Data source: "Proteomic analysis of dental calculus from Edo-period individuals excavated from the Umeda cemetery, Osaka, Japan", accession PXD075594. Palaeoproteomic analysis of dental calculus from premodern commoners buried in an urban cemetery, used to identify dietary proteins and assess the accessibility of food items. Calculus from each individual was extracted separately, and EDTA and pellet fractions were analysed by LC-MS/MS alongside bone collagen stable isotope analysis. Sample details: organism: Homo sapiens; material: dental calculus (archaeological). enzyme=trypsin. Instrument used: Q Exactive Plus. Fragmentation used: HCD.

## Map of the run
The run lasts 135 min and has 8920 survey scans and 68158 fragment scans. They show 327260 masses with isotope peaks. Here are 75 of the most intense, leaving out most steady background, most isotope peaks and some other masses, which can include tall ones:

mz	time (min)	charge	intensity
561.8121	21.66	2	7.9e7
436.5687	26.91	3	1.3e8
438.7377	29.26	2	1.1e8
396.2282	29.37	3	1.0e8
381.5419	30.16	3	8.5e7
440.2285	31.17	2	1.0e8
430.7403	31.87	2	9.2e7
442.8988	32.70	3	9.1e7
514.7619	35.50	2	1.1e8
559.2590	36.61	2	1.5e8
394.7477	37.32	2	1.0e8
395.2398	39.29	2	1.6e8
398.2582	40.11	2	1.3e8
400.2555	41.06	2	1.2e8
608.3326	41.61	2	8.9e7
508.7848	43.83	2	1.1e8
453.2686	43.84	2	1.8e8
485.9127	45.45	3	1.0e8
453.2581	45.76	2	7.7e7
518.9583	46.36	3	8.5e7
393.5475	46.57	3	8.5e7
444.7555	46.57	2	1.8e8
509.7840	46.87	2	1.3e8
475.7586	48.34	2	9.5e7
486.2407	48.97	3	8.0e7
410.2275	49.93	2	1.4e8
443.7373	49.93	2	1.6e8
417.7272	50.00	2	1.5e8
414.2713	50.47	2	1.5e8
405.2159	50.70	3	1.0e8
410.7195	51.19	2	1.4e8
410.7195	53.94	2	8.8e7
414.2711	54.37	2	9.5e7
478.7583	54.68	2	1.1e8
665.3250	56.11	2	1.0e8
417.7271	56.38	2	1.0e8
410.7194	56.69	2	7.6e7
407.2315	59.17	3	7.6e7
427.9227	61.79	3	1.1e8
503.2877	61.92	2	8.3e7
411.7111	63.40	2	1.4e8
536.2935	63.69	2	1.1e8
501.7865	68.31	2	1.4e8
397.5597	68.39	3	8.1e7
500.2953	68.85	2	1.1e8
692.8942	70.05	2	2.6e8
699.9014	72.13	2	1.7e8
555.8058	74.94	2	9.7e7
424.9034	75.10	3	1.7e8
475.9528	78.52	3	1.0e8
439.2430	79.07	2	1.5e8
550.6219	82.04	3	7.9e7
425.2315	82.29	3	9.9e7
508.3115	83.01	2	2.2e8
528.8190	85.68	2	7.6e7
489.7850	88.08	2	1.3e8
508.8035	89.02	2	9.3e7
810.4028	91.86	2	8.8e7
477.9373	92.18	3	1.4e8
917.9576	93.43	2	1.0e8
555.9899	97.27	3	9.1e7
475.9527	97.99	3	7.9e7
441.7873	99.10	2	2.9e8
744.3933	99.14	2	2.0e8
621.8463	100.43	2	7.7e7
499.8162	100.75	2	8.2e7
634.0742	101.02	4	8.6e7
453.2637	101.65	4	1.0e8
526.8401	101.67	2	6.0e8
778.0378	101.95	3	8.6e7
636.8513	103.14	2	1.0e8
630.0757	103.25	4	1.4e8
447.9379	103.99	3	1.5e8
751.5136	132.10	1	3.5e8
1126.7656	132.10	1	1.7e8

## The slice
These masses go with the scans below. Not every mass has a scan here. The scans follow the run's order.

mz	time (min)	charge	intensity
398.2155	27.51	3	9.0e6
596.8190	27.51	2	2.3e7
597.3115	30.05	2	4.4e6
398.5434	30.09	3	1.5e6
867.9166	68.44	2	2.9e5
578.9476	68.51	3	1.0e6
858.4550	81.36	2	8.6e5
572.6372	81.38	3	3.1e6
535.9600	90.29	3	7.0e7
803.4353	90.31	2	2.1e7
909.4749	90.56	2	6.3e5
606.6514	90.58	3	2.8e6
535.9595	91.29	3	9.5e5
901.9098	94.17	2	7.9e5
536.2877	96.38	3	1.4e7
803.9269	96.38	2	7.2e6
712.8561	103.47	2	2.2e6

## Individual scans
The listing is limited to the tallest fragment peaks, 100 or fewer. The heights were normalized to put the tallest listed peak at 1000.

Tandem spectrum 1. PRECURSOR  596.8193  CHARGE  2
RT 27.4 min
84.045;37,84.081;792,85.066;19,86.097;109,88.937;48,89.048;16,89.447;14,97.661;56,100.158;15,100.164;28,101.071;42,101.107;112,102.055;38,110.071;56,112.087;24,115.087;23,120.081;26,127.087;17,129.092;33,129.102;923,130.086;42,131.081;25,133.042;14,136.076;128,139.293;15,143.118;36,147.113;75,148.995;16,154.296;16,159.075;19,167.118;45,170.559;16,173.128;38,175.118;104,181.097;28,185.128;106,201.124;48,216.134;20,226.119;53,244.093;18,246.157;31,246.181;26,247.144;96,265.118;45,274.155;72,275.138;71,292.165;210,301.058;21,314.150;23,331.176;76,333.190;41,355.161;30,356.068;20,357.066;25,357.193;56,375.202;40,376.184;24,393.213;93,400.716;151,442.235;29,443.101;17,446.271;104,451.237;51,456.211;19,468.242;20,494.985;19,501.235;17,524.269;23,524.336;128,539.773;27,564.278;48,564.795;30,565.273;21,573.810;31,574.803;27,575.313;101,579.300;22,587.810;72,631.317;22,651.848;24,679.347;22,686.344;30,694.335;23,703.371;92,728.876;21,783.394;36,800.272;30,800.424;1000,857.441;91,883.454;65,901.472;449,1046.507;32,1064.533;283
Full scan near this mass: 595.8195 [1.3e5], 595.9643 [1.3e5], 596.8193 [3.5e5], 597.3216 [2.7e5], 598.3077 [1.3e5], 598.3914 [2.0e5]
Peaks accounted for: 175.118 (y1 +R) | 246.157 (y2 +A) | 333.190 (y3 +S) | 446.271 (y4 +I) | 575.313 (y5 +E) | 703.371 (y6 +Q) | 800.424 (y7 +P) | 400.716 (y7(2+)) | 901.472 (y8 +T) | 451.237 (y8(2+)) | 1064.533 (y9 +Y) | 292.165 (b2 +KY) | 393.213 (b3 +T) | 686.344 (y6-NH3) | 783.394 (y7-NH3) | 883.454 (y8-H2O) | 442.235 (y8-H2O(2+)) | 274.155 (b2-H2O) | 275.138 (b2-NH3) | 375.202 (b3-H2O) | 376.184 (b3-NH3) | 101.107 (a1) | 587.810 (precursor-H2O(2+)) | 131.081 (internal-SA-CO) | 159.075 (internal-SA) | 173.128 (internal-IS-CO) | 201.124 (internal-IS) | 226.119 (internal-PQ) | 265.118 (internal-YT) | 355.161 (internal-PQE) | 456.211 (internal-TPQE) | 468.242 (internal-PQEI) | 84.045 (imm. E-H2O) | 84.081 (imm. K-NH3) | 86.097 (imm. L/I) | 101.071 (imm. Q) | 102.055 (imm. E) | 112.087 (imm. R-NH3) | 136.076 (imm. Y)
Peptide call: KYTPQEISAR
Match confidence: 99%

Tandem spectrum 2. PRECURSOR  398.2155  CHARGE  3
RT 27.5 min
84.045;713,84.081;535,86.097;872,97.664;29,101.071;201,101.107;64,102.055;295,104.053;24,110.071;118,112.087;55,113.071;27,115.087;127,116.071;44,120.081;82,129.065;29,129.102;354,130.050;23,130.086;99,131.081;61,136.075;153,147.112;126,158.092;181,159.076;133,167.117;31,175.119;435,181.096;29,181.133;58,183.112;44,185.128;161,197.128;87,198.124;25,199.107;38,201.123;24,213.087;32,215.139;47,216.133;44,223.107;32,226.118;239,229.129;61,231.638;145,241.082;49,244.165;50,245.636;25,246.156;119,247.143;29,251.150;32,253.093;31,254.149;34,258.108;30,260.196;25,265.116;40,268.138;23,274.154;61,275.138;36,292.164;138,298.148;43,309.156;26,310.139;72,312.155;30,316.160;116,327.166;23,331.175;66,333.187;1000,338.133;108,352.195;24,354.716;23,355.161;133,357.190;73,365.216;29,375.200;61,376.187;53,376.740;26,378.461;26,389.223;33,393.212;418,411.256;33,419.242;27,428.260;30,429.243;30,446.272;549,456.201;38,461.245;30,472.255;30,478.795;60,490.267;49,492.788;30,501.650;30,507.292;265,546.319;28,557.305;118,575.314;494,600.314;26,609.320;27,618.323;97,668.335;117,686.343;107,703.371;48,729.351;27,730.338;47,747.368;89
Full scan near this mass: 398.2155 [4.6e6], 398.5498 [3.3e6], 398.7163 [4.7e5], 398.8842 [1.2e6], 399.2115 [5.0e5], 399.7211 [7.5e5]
Same neutral mass as scan 1, at another charge and at about the same time. The peaks in common include that scan's b2, b3, y1, y2, y3, y4, y5 and y6.
Peaks accounted for: 175.119 (y1 +R) | 246.156 (y2 +A) | 333.187 (y3 +S) | 446.272 (y4 +I) | 575.314 (y5 +E) | 703.371 (y6 +Q) | 292.164 (b2 +KY) | 393.212 (b3 +T) | 490.267 (b4 +P) | 245.636 (b4(2+)) | 618.323 (b5 +Q) | 747.368 (b6 +E) | 158.092 (y1-NH3) | 229.129 (y2-NH3) | 316.160 (y3-NH3) | 428.260 (y4-H2O) | 429.243 (y4-NH3) | 557.305 (y5-H2O) | 686.343 (y6-NH3) | 274.154 (b2-H2O) | 275.138 (b2-NH3) | 375.200 (b3-H2O) | 376.187 (b3-NH3) | 472.255 (b4-H2O) | 600.314 (b5-H2O) | 729.351 (b6-H2O) | 730.338 (b6-NH3) | 101.107 (a1) | 365.216 (a3) | 131.081 (internal-SA-CO) | 159.076 (internal-SA) | 181.096 (internal-TP-H2O) | 183.112 (internal-IS-H2O) | 198.124 (internal-PQ-CO) | 199.107 (internal-TP) | 201.123 (internal-IS) | 226.118 (internal-PQ) | 258.108 (internal-QE) | 265.116 (internal-YT) | 309.156 (internal-TPQ-H2O) | 327.166 (internal-TPQ) | 355.161 (internal-PQE) | 84.045 (imm. E-H2O) | 84.081 (imm. K-NH3) | 86.097 (imm. L/I) | 101.071 (imm. Q) | 102.055 (imm. E) | 112.087 (imm. R-NH3) | 136.075 (imm. Y)
Peptide call: KYTPQEISAR
Match confidence: 99%

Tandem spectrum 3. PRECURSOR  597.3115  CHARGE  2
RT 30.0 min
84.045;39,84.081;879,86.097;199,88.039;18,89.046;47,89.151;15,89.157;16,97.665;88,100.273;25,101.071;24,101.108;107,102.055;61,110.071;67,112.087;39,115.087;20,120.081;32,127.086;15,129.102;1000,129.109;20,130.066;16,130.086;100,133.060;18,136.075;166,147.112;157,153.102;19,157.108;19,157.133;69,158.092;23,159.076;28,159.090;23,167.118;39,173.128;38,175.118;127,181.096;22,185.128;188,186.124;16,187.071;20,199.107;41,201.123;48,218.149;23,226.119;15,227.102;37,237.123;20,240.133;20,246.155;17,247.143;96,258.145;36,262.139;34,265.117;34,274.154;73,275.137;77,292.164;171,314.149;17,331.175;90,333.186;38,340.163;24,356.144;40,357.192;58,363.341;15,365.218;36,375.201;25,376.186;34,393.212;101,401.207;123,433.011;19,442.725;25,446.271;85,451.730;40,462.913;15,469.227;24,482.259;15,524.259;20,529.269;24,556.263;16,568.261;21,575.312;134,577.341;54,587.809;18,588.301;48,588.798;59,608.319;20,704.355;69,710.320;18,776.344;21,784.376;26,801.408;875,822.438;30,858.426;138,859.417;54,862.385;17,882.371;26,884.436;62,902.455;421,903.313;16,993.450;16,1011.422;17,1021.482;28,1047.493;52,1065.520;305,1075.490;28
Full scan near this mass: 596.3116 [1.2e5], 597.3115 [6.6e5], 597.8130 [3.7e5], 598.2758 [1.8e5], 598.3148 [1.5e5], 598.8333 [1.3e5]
Relative to scan 2, this peptide measures about 0.98 Da heavier. Recurring here: that scan's b2, b3, y1, y2, y3, y4 and y5. Moved by the same mass: that scan's y6 to 704.355.
Peaks accounted for: 175.118 (y1 +R) | 246.155 (y2 +A) | 333.186 (y3 +S) | 446.271 (y4 +I) | 575.312 (y5 +E) | 704.355 (y6 +Q[+0.9840]) | 801.408 (y7 +P) | 401.207 (y7(2+)) | 902.455 (y8 +T) | 451.730 (y8(2+)) | 1065.520 (y9 +Y) | 292.164 (b2 +KY) | 393.212 (b3 +T) | 157.108 (y1-H2O) | 158.092 (y1-NH3) | 784.376 (y7-NH3) | 884.436 (y8-H2O) | 442.725 (y8-H2O(2+)) | 524.259 (y9-H2O(2+)) | 274.154 (b2-H2O) | 275.137 (b2-NH3) | 375.201 (b3-H2O) | 376.186 (b3-NH3) | 101.108 (a1) | 365.218 (a3) | 588.301 (precursor-H2O(2+)) | 588.798 (precursor-NH3(2+)) | 159.076 (internal-SA) | 173.128 (internal-IS-CO) | 181.096 (internal-TP-H2O) | 199.107 (internal-TP) | 201.123 (internal-IS) | 227.102 (internal-PQ[+0.9840]) | 237.123 (internal-YT-CO) | 265.117 (internal-YT) | 356.144 (internal-PQ[+0.9840]E) | 469.227 (internal-PQ[+0.9840]EI) | 556.263 (internal-PQ[+0.9840]EIS) | 84.045 (imm. E-H2O) | 84.081 (imm. K-NH3) | 86.097 (imm. L/I) | 102.055 (imm. E) | 112.087 (imm. R-NH3) | 136.075 (imm. Y)
Peptide call: KYTPQ[+0.9840]EISAR
Match confidence: 99%

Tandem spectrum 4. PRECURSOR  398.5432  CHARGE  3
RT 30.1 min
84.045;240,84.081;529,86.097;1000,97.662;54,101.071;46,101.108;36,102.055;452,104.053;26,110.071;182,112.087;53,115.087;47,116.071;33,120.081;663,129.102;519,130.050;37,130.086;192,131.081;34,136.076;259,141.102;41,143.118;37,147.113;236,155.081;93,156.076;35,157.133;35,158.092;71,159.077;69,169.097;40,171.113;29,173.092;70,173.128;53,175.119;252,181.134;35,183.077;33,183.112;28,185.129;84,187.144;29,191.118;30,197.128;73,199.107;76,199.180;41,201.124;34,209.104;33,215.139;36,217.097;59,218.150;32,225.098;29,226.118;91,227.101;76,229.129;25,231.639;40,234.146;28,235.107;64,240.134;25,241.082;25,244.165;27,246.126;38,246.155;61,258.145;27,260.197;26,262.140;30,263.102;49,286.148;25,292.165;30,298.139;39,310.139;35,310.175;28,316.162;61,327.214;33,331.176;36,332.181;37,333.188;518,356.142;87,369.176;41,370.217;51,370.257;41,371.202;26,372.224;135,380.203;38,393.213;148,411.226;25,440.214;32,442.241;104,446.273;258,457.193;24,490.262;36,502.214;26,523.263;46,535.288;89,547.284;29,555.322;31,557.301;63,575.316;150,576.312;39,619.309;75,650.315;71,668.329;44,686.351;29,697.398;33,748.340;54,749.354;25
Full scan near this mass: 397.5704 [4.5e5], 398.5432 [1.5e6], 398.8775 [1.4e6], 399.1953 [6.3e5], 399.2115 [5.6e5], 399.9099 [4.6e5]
Same neutral mass as scan 3, at another charge and at about the same time. Recurring here: scan 3's b2, b3, y1, y2, y3, y4 and y5.
Peaks accounted for: 175.119 (y1 +R) | 246.155 (y2 +A) | 333.188 (y3 +S) | 446.273 (y4 +I) | 575.316 (y5 +E) | 292.165 (b2 +KY) | 393.213 (b3 +T) | 490.262 (b4 +P) | 619.309 (b5 +Q[+0.9840]) | 748.340 (b6 +E) | 158.092 (y1-NH3) | 229.129 (y2-NH3) | 316.162 (y3-NH3) | 557.301 (y5-H2O) | 686.351 (y6-H2O) | 101.108 (a1) | 356.142 (internal-PQ[+0.9840]E) | 457.193 (internal-TPQ[+0.9840]E) | 84.045 (imm. E-H2O) | 84.081 (imm. K-NH3) | 86.097 (imm. L/I) | 102.055 (imm. E) | 112.087 (imm. R-NH3) | 136.076 (imm. Y)
Peptide call: KYTPQ[+0.9840]EISAR
Match confidence: 98%

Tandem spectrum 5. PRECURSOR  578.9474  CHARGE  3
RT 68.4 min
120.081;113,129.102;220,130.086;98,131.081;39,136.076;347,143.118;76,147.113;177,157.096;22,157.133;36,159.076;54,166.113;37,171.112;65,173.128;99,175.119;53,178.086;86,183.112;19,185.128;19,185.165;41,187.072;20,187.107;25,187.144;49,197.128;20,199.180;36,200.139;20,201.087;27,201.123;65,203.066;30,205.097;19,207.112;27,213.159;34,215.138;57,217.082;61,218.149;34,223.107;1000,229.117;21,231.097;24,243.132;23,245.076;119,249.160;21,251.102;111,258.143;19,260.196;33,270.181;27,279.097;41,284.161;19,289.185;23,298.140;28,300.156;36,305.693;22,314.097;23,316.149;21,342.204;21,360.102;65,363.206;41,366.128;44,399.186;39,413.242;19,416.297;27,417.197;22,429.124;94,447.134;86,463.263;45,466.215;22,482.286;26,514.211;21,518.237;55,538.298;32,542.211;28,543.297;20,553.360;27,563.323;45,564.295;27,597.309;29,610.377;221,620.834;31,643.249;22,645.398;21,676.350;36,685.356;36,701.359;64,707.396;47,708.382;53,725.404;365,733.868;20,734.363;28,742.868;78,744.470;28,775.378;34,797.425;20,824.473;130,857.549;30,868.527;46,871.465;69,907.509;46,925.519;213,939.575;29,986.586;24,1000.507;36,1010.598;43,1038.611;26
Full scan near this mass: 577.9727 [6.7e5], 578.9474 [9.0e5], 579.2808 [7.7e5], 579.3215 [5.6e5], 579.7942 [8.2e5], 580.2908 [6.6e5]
Peaks accounted for: 147.113 (y1 +K) | 260.196 (y2 +I) | 416.297 (y3 +R) | 553.360 (y4 +H) | 610.377 (y5 +G) | 305.693 (y5(2+)) | 725.404 (y6 +D) | 363.206 (y6(2+)) | 824.473 (y7 +V) | 925.519 (y8 +T) | 463.263 (y8(2+)) | 1038.611 (y9 +I) | 563.323 (y10(2+) +S) | 620.834 (y11(2+) +D) | 685.356 (y12(2+) +E) | 742.868 (y13(2+) +D) | 251.102 (b2 +SY) | 366.128 (b3 +D) | 129.102 (y1-H2O) | 130.086 (y1-NH3) | 200.139 (y3-NH3(2+)) | 707.396 (y6-H2O) | 708.382 (y6-NH3) | 907.509 (y8-H2O) | 676.350 (y12-H2O(2+)) | 733.868 (y13-H2O(2+)) | 734.363 (y13-NH3(2+)) | 223.107 (a2) | 173.128 (internal-SI-CO) | 183.112 (internal-SI-H2O) | 187.144 (internal-IT-CO) | 197.128 (internal-IT-H2O) | 201.123 (internal-SI) | 203.066 (internal-DS) | 215.138 (internal-IT) | 217.082 (internal-DE-CO) | 245.076 (internal-DE) | 279.097 (internal-YD) | 298.140 (internal-DSI-H2O) | 316.149 (internal-DSI) | 360.102 (internal-DED) | 417.197 (internal-DSIT) | 447.134 (internal-DEDS) | 466.215 (internal-DGHR) | 136.076 (imm. Y)
Peptide call: SYDEDSITVDGHRIK
Match confidence: 99%

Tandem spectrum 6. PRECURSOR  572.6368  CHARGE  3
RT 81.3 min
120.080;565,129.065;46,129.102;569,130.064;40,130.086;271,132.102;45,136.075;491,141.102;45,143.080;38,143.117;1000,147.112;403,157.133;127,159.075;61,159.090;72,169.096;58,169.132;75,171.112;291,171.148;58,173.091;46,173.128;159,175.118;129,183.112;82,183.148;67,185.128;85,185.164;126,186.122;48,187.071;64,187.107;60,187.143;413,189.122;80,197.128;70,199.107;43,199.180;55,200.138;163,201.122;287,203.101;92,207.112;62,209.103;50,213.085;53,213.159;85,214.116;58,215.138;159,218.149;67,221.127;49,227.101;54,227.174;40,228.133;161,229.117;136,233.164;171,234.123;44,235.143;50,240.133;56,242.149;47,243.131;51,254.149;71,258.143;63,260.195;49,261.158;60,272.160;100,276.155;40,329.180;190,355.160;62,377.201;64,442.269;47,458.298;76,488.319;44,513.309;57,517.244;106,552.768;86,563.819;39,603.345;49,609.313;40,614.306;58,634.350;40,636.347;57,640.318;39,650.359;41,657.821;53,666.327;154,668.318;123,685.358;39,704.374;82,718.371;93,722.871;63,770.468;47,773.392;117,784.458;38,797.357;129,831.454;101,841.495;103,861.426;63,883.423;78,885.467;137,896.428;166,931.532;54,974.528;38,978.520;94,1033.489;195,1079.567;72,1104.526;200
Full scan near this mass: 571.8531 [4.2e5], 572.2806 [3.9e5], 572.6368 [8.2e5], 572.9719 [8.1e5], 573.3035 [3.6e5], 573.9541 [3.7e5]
Peaks accounted for: 147.112 (y1 +K) | 276.155 (y2 +E) | 377.201 (y3 +T) | 668.318 (y5 +YQ) | 797.357 (y6 +E) | 896.428 (y7 +V) | 1033.489 (y8 +H) | 517.244 (y8(2+)) | 1104.526 (y9 +A) | 552.768 (y9(2+)) | 609.313 (y10(2+) +I) | 666.327 (y11(2+) +N) | 722.871 (y12(2+) +I) | 773.392 (y13(2+) +T) | 171.112 (b2 +GI) | 272.160 (b3 +T) | 129.102 (y1-H2O) | 130.086 (y1-NH3) | 258.143 (y2-H2O) | 657.821 (y11-NH3(2+)) | 254.149 (b3-H2O) | 143.117 (a2) | 329.180 (internal-TIN) | 136.075 (imm. Y)
Peptide call: GITINIAHVEYQTEK
Match confidence: 99%

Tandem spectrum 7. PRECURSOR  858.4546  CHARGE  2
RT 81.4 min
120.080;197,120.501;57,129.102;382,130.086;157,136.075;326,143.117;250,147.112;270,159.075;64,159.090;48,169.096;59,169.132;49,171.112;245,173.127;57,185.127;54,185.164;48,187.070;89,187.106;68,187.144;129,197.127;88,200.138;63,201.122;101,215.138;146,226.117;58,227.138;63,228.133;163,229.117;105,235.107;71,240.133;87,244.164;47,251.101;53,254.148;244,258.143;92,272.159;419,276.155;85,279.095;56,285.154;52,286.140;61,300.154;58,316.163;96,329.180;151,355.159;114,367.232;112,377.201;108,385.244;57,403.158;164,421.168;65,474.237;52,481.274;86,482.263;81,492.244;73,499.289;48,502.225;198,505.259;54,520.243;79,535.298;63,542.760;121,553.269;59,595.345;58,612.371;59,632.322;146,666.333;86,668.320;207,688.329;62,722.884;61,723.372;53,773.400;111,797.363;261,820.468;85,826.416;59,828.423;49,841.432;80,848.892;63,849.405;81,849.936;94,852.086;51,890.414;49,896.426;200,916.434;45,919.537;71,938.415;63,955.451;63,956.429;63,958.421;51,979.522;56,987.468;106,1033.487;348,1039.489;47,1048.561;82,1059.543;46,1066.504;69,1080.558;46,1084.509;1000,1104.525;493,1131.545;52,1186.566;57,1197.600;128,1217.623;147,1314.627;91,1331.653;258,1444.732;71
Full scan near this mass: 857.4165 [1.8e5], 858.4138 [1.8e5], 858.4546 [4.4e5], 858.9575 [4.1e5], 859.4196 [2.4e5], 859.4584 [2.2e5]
The same neutral mass as scan 6, at another charge and at about the same time. Shared peaks include scan 6's y5, y6, y7, y8, y9, y11(2+), y12(2+) and y13(2+).
Peaks accounted for: 147.112 (y1 +K) | 276.155 (y2 +E) | 377.201 (y3 +T) | 505.259 (y4 +Q) | 668.320 (y5 +Y) | 797.363 (y6 +E) | 896.426 (y7 +V) | 1033.487 (y8 +H) | 1104.525 (y9 +A) | 1217.623 (y10 +I) | 1331.653 (y11 +N) | 666.333 (y11(2+)) | 1444.732 (y12 +I) | 722.884 (y12(2+)) | 773.400 (y13(2+) +T) | 171.112 (b2 +GI) | 272.159 (b3 +T) | 385.244 (b4 +I) | 499.289 (b5 +N) | 612.371 (b6 +I) | 820.468 (b8 +AH) | 919.537 (b9 +V) | 1048.561 (b10 +E) | 129.102 (y1-H2O) | 130.086 (y1-NH3) | 258.143 (y2-H2O) | 1314.627 (y11-NH3) | 254.148 (b3-H2O) | 367.232 (b4-H2O) | 481.274 (b5-H2O) | 482.263 (b5-NH3) | 595.345 (b6-NH3) | 143.117 (a2) | 244.164 (a3) | 849.936 (precursor-NH3(2+)) | 185.127 (internal-IA) | 187.144 (internal-IT-CO) | 197.127 (internal-IT-H2O) | 200.138 (internal-IN-CO) | 201.122 (internal-VE-CO) | 215.138 (internal-IT) | 228.133 (internal-IN) | 229.117 (internal-VE) | 329.180 (internal-TIN) | 403.158 (internal-EYQ-H2O) | 421.168 (internal-EYQ) | 136.075 (imm. Y)
Peptide call: GITINIAHVEYQTEK
Match confidence: 99%

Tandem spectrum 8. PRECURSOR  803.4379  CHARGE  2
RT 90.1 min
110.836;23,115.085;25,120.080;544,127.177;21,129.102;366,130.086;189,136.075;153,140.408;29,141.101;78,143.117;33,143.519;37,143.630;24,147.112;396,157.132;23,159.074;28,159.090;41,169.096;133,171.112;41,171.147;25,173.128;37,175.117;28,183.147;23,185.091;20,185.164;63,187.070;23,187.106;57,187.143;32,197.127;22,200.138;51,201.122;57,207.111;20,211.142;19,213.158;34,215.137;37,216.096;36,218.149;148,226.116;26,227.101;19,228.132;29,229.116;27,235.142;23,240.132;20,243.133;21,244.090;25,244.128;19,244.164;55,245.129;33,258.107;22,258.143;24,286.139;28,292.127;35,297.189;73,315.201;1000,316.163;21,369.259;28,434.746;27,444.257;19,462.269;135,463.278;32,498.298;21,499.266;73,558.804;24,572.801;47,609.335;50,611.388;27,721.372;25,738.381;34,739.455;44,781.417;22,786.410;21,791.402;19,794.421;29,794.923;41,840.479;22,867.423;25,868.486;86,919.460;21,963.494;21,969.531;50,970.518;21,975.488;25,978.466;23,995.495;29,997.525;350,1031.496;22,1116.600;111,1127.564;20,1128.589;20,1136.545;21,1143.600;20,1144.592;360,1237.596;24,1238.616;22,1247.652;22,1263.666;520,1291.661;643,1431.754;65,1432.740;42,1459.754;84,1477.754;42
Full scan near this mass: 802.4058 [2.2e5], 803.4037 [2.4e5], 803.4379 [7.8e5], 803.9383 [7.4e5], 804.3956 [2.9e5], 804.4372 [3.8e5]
Peaks accounted for: 147.112 (y1 +K) | 218.149 (y2 +A) | 315.201 (y3 +P) | 462.269 (y4 +F) | 609.335 (y5 +F) | 738.381 (y6 +E) | 867.423 (y7 +E) | 1237.596 (y10 +EIQ) | 213.158 (b2 +VL) | 369.259 (b3 +R) | 498.298 (b4 +E) | 611.388 (b5 +I) | 868.486 (b7 +QE) | 434.746 (b7(2+)) | 997.525 (b8 +E) | 499.266 (b8(2+)) | 1144.592 (b9 +F) | 572.801 (b9(2+)) | 1291.661 (b10 +F) | 1459.754 (b12 +PA) | 129.102 (y1-H2O) | 130.086 (y1-NH3) | 200.138 (y2-H2O) | 201.122 (y2-NH3) | 297.189 (y3-H2O) | 444.257 (y4-H2O) | 1127.564 (b9-NH3) | 721.372 (b12-H2O(2+)) | 185.164 (a2) | 969.531 (a8) | 1116.600 (a9) | 1263.666 (a10) | 1431.754 (a12) | 794.421 (precursor-H2O(2+)) | 794.923 (precursor-NH3(2+)) | 141.101 (internal-PA-CO) | 169.096 (internal-PA) | 215.137 (internal-EI-CO) | 243.133 (internal-EI) | 245.129 (internal-FP) | 258.107 (internal-QE) | 316.163 (internal-FPA) | 120.080 (imm. F)
Peptide call: VLREIQEEFFPAK
Match confidence: 99%

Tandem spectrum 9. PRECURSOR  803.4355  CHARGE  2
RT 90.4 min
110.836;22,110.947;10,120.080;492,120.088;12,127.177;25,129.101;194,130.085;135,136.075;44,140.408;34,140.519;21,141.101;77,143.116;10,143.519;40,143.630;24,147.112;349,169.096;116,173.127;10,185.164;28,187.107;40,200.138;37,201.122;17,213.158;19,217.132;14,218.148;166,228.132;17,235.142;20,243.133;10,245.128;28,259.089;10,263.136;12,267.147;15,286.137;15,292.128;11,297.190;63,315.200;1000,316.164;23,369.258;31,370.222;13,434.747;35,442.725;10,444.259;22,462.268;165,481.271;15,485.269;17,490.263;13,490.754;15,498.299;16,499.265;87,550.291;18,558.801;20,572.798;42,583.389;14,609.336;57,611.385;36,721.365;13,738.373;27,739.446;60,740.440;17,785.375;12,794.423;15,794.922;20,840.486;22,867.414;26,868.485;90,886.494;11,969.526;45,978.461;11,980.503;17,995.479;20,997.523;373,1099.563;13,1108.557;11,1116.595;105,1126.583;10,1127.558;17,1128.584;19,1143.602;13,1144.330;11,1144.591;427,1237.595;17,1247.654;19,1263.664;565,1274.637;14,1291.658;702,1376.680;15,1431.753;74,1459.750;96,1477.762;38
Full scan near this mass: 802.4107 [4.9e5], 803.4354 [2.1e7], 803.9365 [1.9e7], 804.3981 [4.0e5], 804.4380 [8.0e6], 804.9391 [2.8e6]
Same precursor as scan 8 and at about the same time. Recurring here: that scan's y1, y2, y3, y4, y5, y6, y7 and y10.
Peaks accounted for: 147.112 (y1 +K) | 218.148 (y2 +A) | 315.200 (y3 +P) | 462.268 (y4 +F) | 609.336 (y5 +F) | 738.373 (y6 +E) | 867.414 (y7 +E) | 995.479 (y8 +Q) | 1108.557 (y9 +I) | 1237.595 (y10 +E) | 213.158 (b2 +VL) | 369.258 (b3 +R) | 498.299 (b4 +E) | 611.385 (b5 +I) | 739.446 (b6 +Q) | 370.222 (b6(2+)) | 868.485 (b7 +E) | 434.747 (b7(2+)) | 997.523 (b8 +E) | 499.265 (b8(2+)) | 1144.591 (b9 +F) | 572.798 (b9(2+)) | 1291.658 (b10 +F) | 1459.750 (b12 +PA) | 129.101 (y1-H2O) | 130.085 (y1-NH3) | 200.138 (y2-H2O) | 201.122 (y2-NH3) | 297.190 (y3-H2O) | 444.259 (y4-H2O) | 978.461 (y8-NH3) | 1376.680 (y11-NH3) | 481.271 (b4-NH3) | 980.503 (b8-NH3) | 490.263 (b8-H2O(2+)) | 490.754 (b8-NH3(2+)) | 1126.583 (b9-H2O) | 1127.558 (b9-NH3) | 1274.637 (b10-NH3) | 721.365 (b12-H2O(2+)) | 185.164 (a2) | 583.389 (a5) | 840.486 (a7) | 969.526 (a8) | 1116.595 (a9) | 1263.664 (a10) | 1431.753 (a12) | 794.423 (precursor-H2O(2+)) | 794.922 (precursor-NH3(2+)) | 141.101 (internal-PA-CO) | 169.096 (internal-PA) | 217.132 (internal-FP-CO) | 243.133 (internal-EI) | 245.128 (internal-FP) | 259.089 (internal-EE) | 316.164 (internal-FPA) | 120.080 (imm. F)
Peptide call: VLREIQEEFFPAK
Match confidence: 99%

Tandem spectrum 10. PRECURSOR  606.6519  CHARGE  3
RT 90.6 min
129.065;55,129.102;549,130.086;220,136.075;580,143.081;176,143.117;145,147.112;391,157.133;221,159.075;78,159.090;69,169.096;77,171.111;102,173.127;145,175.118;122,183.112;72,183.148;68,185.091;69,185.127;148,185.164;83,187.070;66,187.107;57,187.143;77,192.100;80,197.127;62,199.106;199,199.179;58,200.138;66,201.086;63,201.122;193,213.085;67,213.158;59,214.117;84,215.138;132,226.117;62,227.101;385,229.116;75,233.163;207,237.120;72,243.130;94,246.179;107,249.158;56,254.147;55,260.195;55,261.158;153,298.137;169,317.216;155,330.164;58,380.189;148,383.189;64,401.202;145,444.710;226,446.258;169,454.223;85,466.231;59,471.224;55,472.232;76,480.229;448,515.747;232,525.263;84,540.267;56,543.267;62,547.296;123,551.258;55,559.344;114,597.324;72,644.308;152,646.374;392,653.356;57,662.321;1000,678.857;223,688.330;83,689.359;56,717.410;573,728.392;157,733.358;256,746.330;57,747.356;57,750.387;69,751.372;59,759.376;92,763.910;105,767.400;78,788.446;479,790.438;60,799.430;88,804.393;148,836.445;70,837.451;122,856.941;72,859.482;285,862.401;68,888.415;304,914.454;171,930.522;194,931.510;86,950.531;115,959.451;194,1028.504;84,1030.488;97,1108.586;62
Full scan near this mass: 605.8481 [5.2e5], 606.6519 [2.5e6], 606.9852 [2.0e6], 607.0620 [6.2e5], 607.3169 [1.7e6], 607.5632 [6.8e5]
Peaks accounted for: 147.112 (y1 +K) | 246.179 (y2 +V) | 317.216 (y3 +A) | 446.258 (y4 +E) | 559.344 (y5 +I) | 646.374 (y6 +S) | 717.410 (y7 +A) | 788.446 (y8 +A) | 859.482 (y9 +A) | 930.522 (y10 +A) | 547.296 (b5) | 662.321 (b6 +D) | 759.376 (b7 +P) | 380.189 (b7(2+)) | 888.415 (b8 +E) | 444.710 (b8(2+)) | 959.451 (b9 +A) | 480.229 (b9(2+)) | 1030.488 (b10 +A) | 515.747 (b10(2+)) | 129.102 (y1-H2O) | 130.086 (y1-NH3) | 644.308 (b6-H2O) | 471.224 (b9-H2O(2+)) | 143.081 (internal-AA) | 143.117 (internal-AV-CO) | 159.075 (internal-AS) | 171.111 (internal-AV) | 173.127 (internal-SI-CO) | 183.112 (internal-SI-H2O) | 185.091 (internal-DP-CO) | 199.106 (internal-PE-CO) | 201.086 (internal-EA) | 201.122 (internal-SI) | 213.085 (internal-DP) | 214.117 (internal-AAA) | 215.138 (internal-IE-CO) | 227.101 (internal-PE) | 229.116 (internal-LD) | 243.130 (internal-IE) | 298.137 (internal-PEA) | 330.164 (internal-SIE) | 401.202 (internal-ASIE) | 136.075 (imm. Y)
Peptide call: GGRYLDPEAAAASIEAVK
Match confidence: 99%

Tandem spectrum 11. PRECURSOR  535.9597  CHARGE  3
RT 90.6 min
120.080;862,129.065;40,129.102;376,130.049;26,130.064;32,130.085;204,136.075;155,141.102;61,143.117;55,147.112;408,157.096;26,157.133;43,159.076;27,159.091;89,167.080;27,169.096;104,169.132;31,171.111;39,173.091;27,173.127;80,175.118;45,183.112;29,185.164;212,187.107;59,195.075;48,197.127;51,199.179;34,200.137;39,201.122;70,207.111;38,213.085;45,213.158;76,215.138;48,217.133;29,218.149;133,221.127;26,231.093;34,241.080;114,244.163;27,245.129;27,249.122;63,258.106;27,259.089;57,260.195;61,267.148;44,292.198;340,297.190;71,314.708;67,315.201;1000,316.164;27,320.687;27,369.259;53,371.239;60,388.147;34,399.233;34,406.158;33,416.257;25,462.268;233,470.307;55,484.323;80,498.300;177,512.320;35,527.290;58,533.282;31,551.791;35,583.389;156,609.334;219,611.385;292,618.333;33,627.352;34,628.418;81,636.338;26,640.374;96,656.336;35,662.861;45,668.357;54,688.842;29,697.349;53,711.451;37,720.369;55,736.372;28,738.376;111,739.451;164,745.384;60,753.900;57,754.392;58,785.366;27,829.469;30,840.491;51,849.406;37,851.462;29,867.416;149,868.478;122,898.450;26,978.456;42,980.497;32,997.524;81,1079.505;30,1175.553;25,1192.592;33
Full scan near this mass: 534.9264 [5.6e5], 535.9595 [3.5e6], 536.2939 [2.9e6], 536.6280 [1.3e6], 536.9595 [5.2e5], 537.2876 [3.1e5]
The same neutral mass as scan 9, in a different charge state and at about the same time. Shared peaks include that scan's b8, y1, y2, y3, y4, y5, y6 and y7.
Peaks accounted for: 147.112 (y1 +K) | 218.149 (y2 +A) | 315.201 (y3 +P) | 462.268 (y4 +F) | 609.334 (y5 +F) | 738.376 (y6 +E) | 867.416 (y7 +E) | 697.349 (y11(2+)) | 753.900 (y12(2+) +L) | 213.158 (b2 +VL) | 369.259 (b3 +R) | 498.300 (b4 +E) | 611.385 (b5 +I) | 868.478 (b7 +QE) | 997.524 (b8 +E) | 129.102 (y1-H2O) | 130.085 (y1-NH3) | 200.137 (y2-H2O) | 201.122 (y2-NH3) | 720.369 (y6-H2O) | 849.406 (y7-H2O) | 978.456 (y8-NH3) | 688.842 (y11-NH3(2+)) | 745.384 (y12-NH3(2+)) | 297.190 (b5-H2O(2+)) | 851.462 (b7-NH3) | 980.497 (b8-NH3) | 185.164 (a2) | 470.307 (a4) | 583.389 (a5) | 840.491 (a7) | 141.102 (internal-PA-CO) | 169.096 (internal-PA) | 217.133 (internal-FP-CO) | 241.080 (internal-EE-H2O) | 245.129 (internal-FP) | 258.106 (internal-QE) | 259.089 (internal-EE) | 316.164 (internal-FPA) | 388.147 (internal-EEF-H2O) | 399.233 (internal-LRE) | 406.158 (internal-EEF) | 527.290 (internal-REIQ) | 120.080 (imm. F)
Peptide call: VLREIQEEFFPAK
Match confidence: 99%

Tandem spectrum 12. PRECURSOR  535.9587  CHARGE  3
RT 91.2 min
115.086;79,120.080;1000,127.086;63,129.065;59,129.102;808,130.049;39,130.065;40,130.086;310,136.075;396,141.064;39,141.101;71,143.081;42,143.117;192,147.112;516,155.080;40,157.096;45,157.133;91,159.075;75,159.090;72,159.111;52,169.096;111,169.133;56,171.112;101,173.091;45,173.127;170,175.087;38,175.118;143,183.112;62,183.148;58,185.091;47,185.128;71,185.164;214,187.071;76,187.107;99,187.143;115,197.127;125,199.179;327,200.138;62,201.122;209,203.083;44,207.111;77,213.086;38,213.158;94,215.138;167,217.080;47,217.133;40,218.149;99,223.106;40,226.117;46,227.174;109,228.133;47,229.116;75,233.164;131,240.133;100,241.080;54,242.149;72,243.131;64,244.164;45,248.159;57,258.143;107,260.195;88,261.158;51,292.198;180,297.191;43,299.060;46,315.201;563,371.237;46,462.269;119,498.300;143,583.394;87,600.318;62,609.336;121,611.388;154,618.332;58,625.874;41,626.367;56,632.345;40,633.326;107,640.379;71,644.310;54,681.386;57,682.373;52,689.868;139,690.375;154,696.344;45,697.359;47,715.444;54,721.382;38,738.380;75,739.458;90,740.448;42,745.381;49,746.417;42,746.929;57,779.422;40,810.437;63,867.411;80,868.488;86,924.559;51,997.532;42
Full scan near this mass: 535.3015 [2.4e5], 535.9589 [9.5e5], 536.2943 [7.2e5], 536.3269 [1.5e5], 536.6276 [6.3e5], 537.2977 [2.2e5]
Same neutral mass as scan 9, at another charge. The peaks in common include scan 9's b8, y1, y2, y3, y4, y5, y6 and y7.
Peaks accounted for: 147.112 (y1 +K) | 218.149 (y2 +A) | 315.201 (y3 +P) | 462.269 (y4 +F) | 609.336 (y5 +F) | 738.380 (y6 +E) | 867.411 (y7 +E) | 697.359 (y11(2+)) | 213.158 (b2 +VL) | 498.300 (b4 +RE) | 611.388 (b5 +I) | 868.488 (b7 +QE) | 997.532 (b8 +E) | 129.102 (y1-H2O) | 130.086 (y1-NH3) | 200.138 (y2-H2O) | 201.122 (y2-NH3) | 745.381 (y12-NH3(2+)) | 297.191 (b5-H2O(2+)) | 721.382 (b12-H2O(2+)) | 185.164 (a2) | 583.394 (a5) | 120.080 (imm. F)
Peptide call: VLREIQEEFFPAK
Match confidence: 99%

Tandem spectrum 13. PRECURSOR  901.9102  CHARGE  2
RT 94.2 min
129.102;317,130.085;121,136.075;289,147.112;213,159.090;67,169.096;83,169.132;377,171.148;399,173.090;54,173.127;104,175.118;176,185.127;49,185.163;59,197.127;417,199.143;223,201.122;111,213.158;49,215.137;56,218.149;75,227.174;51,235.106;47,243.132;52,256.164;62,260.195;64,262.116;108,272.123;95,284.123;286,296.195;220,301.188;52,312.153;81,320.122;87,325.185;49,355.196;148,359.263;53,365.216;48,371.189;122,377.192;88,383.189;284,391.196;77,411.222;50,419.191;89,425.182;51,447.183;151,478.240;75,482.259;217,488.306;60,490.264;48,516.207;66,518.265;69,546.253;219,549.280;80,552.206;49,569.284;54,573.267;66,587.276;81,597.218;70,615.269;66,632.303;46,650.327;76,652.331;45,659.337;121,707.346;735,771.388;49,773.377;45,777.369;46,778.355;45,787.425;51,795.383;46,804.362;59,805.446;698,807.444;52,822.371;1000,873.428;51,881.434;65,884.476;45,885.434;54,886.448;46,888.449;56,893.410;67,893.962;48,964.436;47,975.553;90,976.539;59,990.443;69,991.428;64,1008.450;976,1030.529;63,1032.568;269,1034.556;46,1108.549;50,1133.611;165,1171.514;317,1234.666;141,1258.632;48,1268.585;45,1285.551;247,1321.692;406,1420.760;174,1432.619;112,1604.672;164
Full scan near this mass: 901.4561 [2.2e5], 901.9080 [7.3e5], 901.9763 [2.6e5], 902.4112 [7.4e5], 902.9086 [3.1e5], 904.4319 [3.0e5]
Peaks accounted for: 175.118 (y1 +R) | 377.192 (y3 +AM) | 478.240 (y4 +T) | 549.280 (y5 +A) | 650.327 (y6 +T) | 707.346 (y7 +G) | 822.371 (y8 +D) | 1008.450 (y9 +W) | 1171.514 (y10 +Y) | 1285.551 (y11 +N) | 1432.619 (y12 +F) | 1604.672 (y14 +GD) | 199.143 (b2 +VV) | 256.164 (b3 +G) | 371.189 (b4 +D) | 518.265 (b5 +F) | 632.303 (b6 +N) | 804.362 (y8-H2O) | 990.443 (y9-H2O) | 991.428 (y9-NH3) | 615.269 (b6-NH3) | 171.148 (a2) | 490.264 (a5) | 173.090 (internal-TA) | 262.116 (internal-FN) | 272.123 (internal-VGD) | 320.122 (internal-GDF) | 419.191 (internal-VGDF) | 425.182 (internal-FNY) | 136.075 (imm. Y) | 159.090 (imm. W)
Peptide call: VVGDFNYWDGTATAMR
Match confidence: 99%

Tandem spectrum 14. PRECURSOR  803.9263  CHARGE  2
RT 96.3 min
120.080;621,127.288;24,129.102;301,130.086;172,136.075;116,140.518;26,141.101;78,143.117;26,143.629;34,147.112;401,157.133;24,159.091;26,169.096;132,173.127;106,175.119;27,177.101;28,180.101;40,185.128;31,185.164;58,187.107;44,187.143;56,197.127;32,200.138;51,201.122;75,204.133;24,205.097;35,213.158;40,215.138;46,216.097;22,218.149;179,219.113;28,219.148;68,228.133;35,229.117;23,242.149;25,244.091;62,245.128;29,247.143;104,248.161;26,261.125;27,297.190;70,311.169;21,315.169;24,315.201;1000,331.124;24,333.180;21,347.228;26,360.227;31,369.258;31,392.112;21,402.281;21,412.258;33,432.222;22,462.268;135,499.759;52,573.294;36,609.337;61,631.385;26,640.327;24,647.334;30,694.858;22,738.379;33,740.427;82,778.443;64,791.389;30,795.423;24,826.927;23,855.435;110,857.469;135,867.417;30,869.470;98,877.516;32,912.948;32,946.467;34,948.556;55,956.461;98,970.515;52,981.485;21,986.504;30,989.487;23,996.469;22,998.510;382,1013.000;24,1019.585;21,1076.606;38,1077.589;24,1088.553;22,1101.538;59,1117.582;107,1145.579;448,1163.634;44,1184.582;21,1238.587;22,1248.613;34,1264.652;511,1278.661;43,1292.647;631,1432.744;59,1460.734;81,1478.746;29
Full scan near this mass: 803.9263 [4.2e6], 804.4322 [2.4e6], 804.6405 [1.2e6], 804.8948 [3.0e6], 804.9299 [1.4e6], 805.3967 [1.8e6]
Compared with scan 8, the neutral mass is about 0.98 Da heavier. Recurring here: that scan's b3, y1, y2, y3, y4, y5, y6 and y7. Shifted by that mass, divided by the ion's charge: scan 8's b7 to 869.470, b8 to 998.510, b8(2+) to 499.759, b9 to 1145.579, b9(2+) to 573.294.
Peaks accounted for: 147.112 (y1 +K) | 218.149 (y2 +A) | 315.201 (y3 +P) | 462.268 (y4 +F) | 609.337 (y5 +F) | 738.379 (y6 +E) | 867.417 (y7 +E) | 996.469 (y8 +Q[+0.9840]) | 1238.587 (y10 +EI) | 213.158 (b2 +VL) | 369.258 (b3 +R) | 740.427 (b6 +EIQ[+0.9840]) | 869.470 (b7 +E) | 998.510 (b8 +E) | 499.759 (b8(2+)) | 1145.579 (b9 +F) | 573.294 (b9(2+)) | 1292.647 (b10 +F) | 1460.734 (b12 +PA) | 129.102 (y1-H2O) | 130.086 (y1-NH3) | 200.138 (y2-H2O) | 201.122 (y2-NH3) | 297.190 (y3-H2O) | 981.485 (b8-NH3) | 185.164 (a2) | 970.515 (a8) | 1117.582 (a9) | 1264.652 (a10) | 1432.744 (a12) | 141.101 (internal-PA-CO) | 169.096 (internal-PA) | 245.128 (internal-FP) | 120.080 (imm. F)
Peptide call: VLREIQ[+0.9840]EEFFPAK
Match confidence: 99%

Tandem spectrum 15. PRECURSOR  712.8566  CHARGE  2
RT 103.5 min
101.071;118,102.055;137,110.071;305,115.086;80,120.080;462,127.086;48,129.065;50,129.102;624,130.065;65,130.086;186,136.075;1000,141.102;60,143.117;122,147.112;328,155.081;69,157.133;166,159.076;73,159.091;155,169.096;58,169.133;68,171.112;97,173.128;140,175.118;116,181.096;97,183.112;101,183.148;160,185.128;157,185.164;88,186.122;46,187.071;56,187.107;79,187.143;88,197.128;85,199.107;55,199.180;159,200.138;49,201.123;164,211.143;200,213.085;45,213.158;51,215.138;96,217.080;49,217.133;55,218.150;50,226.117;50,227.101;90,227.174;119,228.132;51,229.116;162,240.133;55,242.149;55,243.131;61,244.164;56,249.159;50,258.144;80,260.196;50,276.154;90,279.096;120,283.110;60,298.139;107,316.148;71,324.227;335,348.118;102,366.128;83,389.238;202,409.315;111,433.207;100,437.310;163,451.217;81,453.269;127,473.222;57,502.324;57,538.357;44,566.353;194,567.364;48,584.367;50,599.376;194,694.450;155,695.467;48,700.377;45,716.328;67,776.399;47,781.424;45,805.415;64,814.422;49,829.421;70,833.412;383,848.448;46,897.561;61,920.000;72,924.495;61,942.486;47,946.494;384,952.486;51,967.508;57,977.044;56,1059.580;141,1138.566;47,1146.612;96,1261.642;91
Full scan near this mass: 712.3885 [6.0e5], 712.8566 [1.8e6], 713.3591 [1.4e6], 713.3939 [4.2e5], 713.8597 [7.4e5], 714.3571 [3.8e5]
Peaks accounted for: 473.222 (y4) | 833.412 (y7 +GRF) | 946.494 (y8 +L) | 1059.580 (y9 +I) | 1146.612 (y10 +S) | 1261.642 (y11 +D) | 279.096 (b2 +YD) | 366.128 (b3 +S) | 805.415 (b7) | 952.486 (b8 +F) | 229.116 (y2-H2O) | 348.118 (b3-H2O) | 924.495 (a8) | 298.139 (internal-DSI-H2O) | 316.148 (internal-DSI) | 102.055 (imm. E) | 120.080 (imm. F) | 136.075 (imm. Y)
Peptide call: YDSILGRFPEEV
Match confidence: 99%

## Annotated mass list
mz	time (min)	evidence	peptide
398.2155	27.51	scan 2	KYTPQEISAR
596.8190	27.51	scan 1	KYTPQEISAR
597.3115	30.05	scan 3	KYTPQ[+0.9840]EISAR
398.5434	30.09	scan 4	KYTPQ[+0.9840]EISAR
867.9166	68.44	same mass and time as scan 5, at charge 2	SYDEDSITVDGHRIK
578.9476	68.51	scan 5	SYDEDSITVDGHRIK
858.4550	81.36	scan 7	GITINIAHVEYQTEK
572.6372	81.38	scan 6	GITINIAHVEYQTEK
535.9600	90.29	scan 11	VLREIQEEFFPAK
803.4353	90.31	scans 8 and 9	VLREIQEEFFPAK
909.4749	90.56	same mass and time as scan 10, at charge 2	GGRYLDPEAAAASIEAVK
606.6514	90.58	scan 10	GGRYLDPEAAAASIEAVK
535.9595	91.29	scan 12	VLREIQEEFFPAK
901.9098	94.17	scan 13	VVGDFNYWDGTATAMR
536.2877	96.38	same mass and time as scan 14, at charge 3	VLREIQ[+0.9840]EEFFPAK
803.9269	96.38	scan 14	VLREIQ[+0.9840]EEFFPAK
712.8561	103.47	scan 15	YDSILGRFPEEV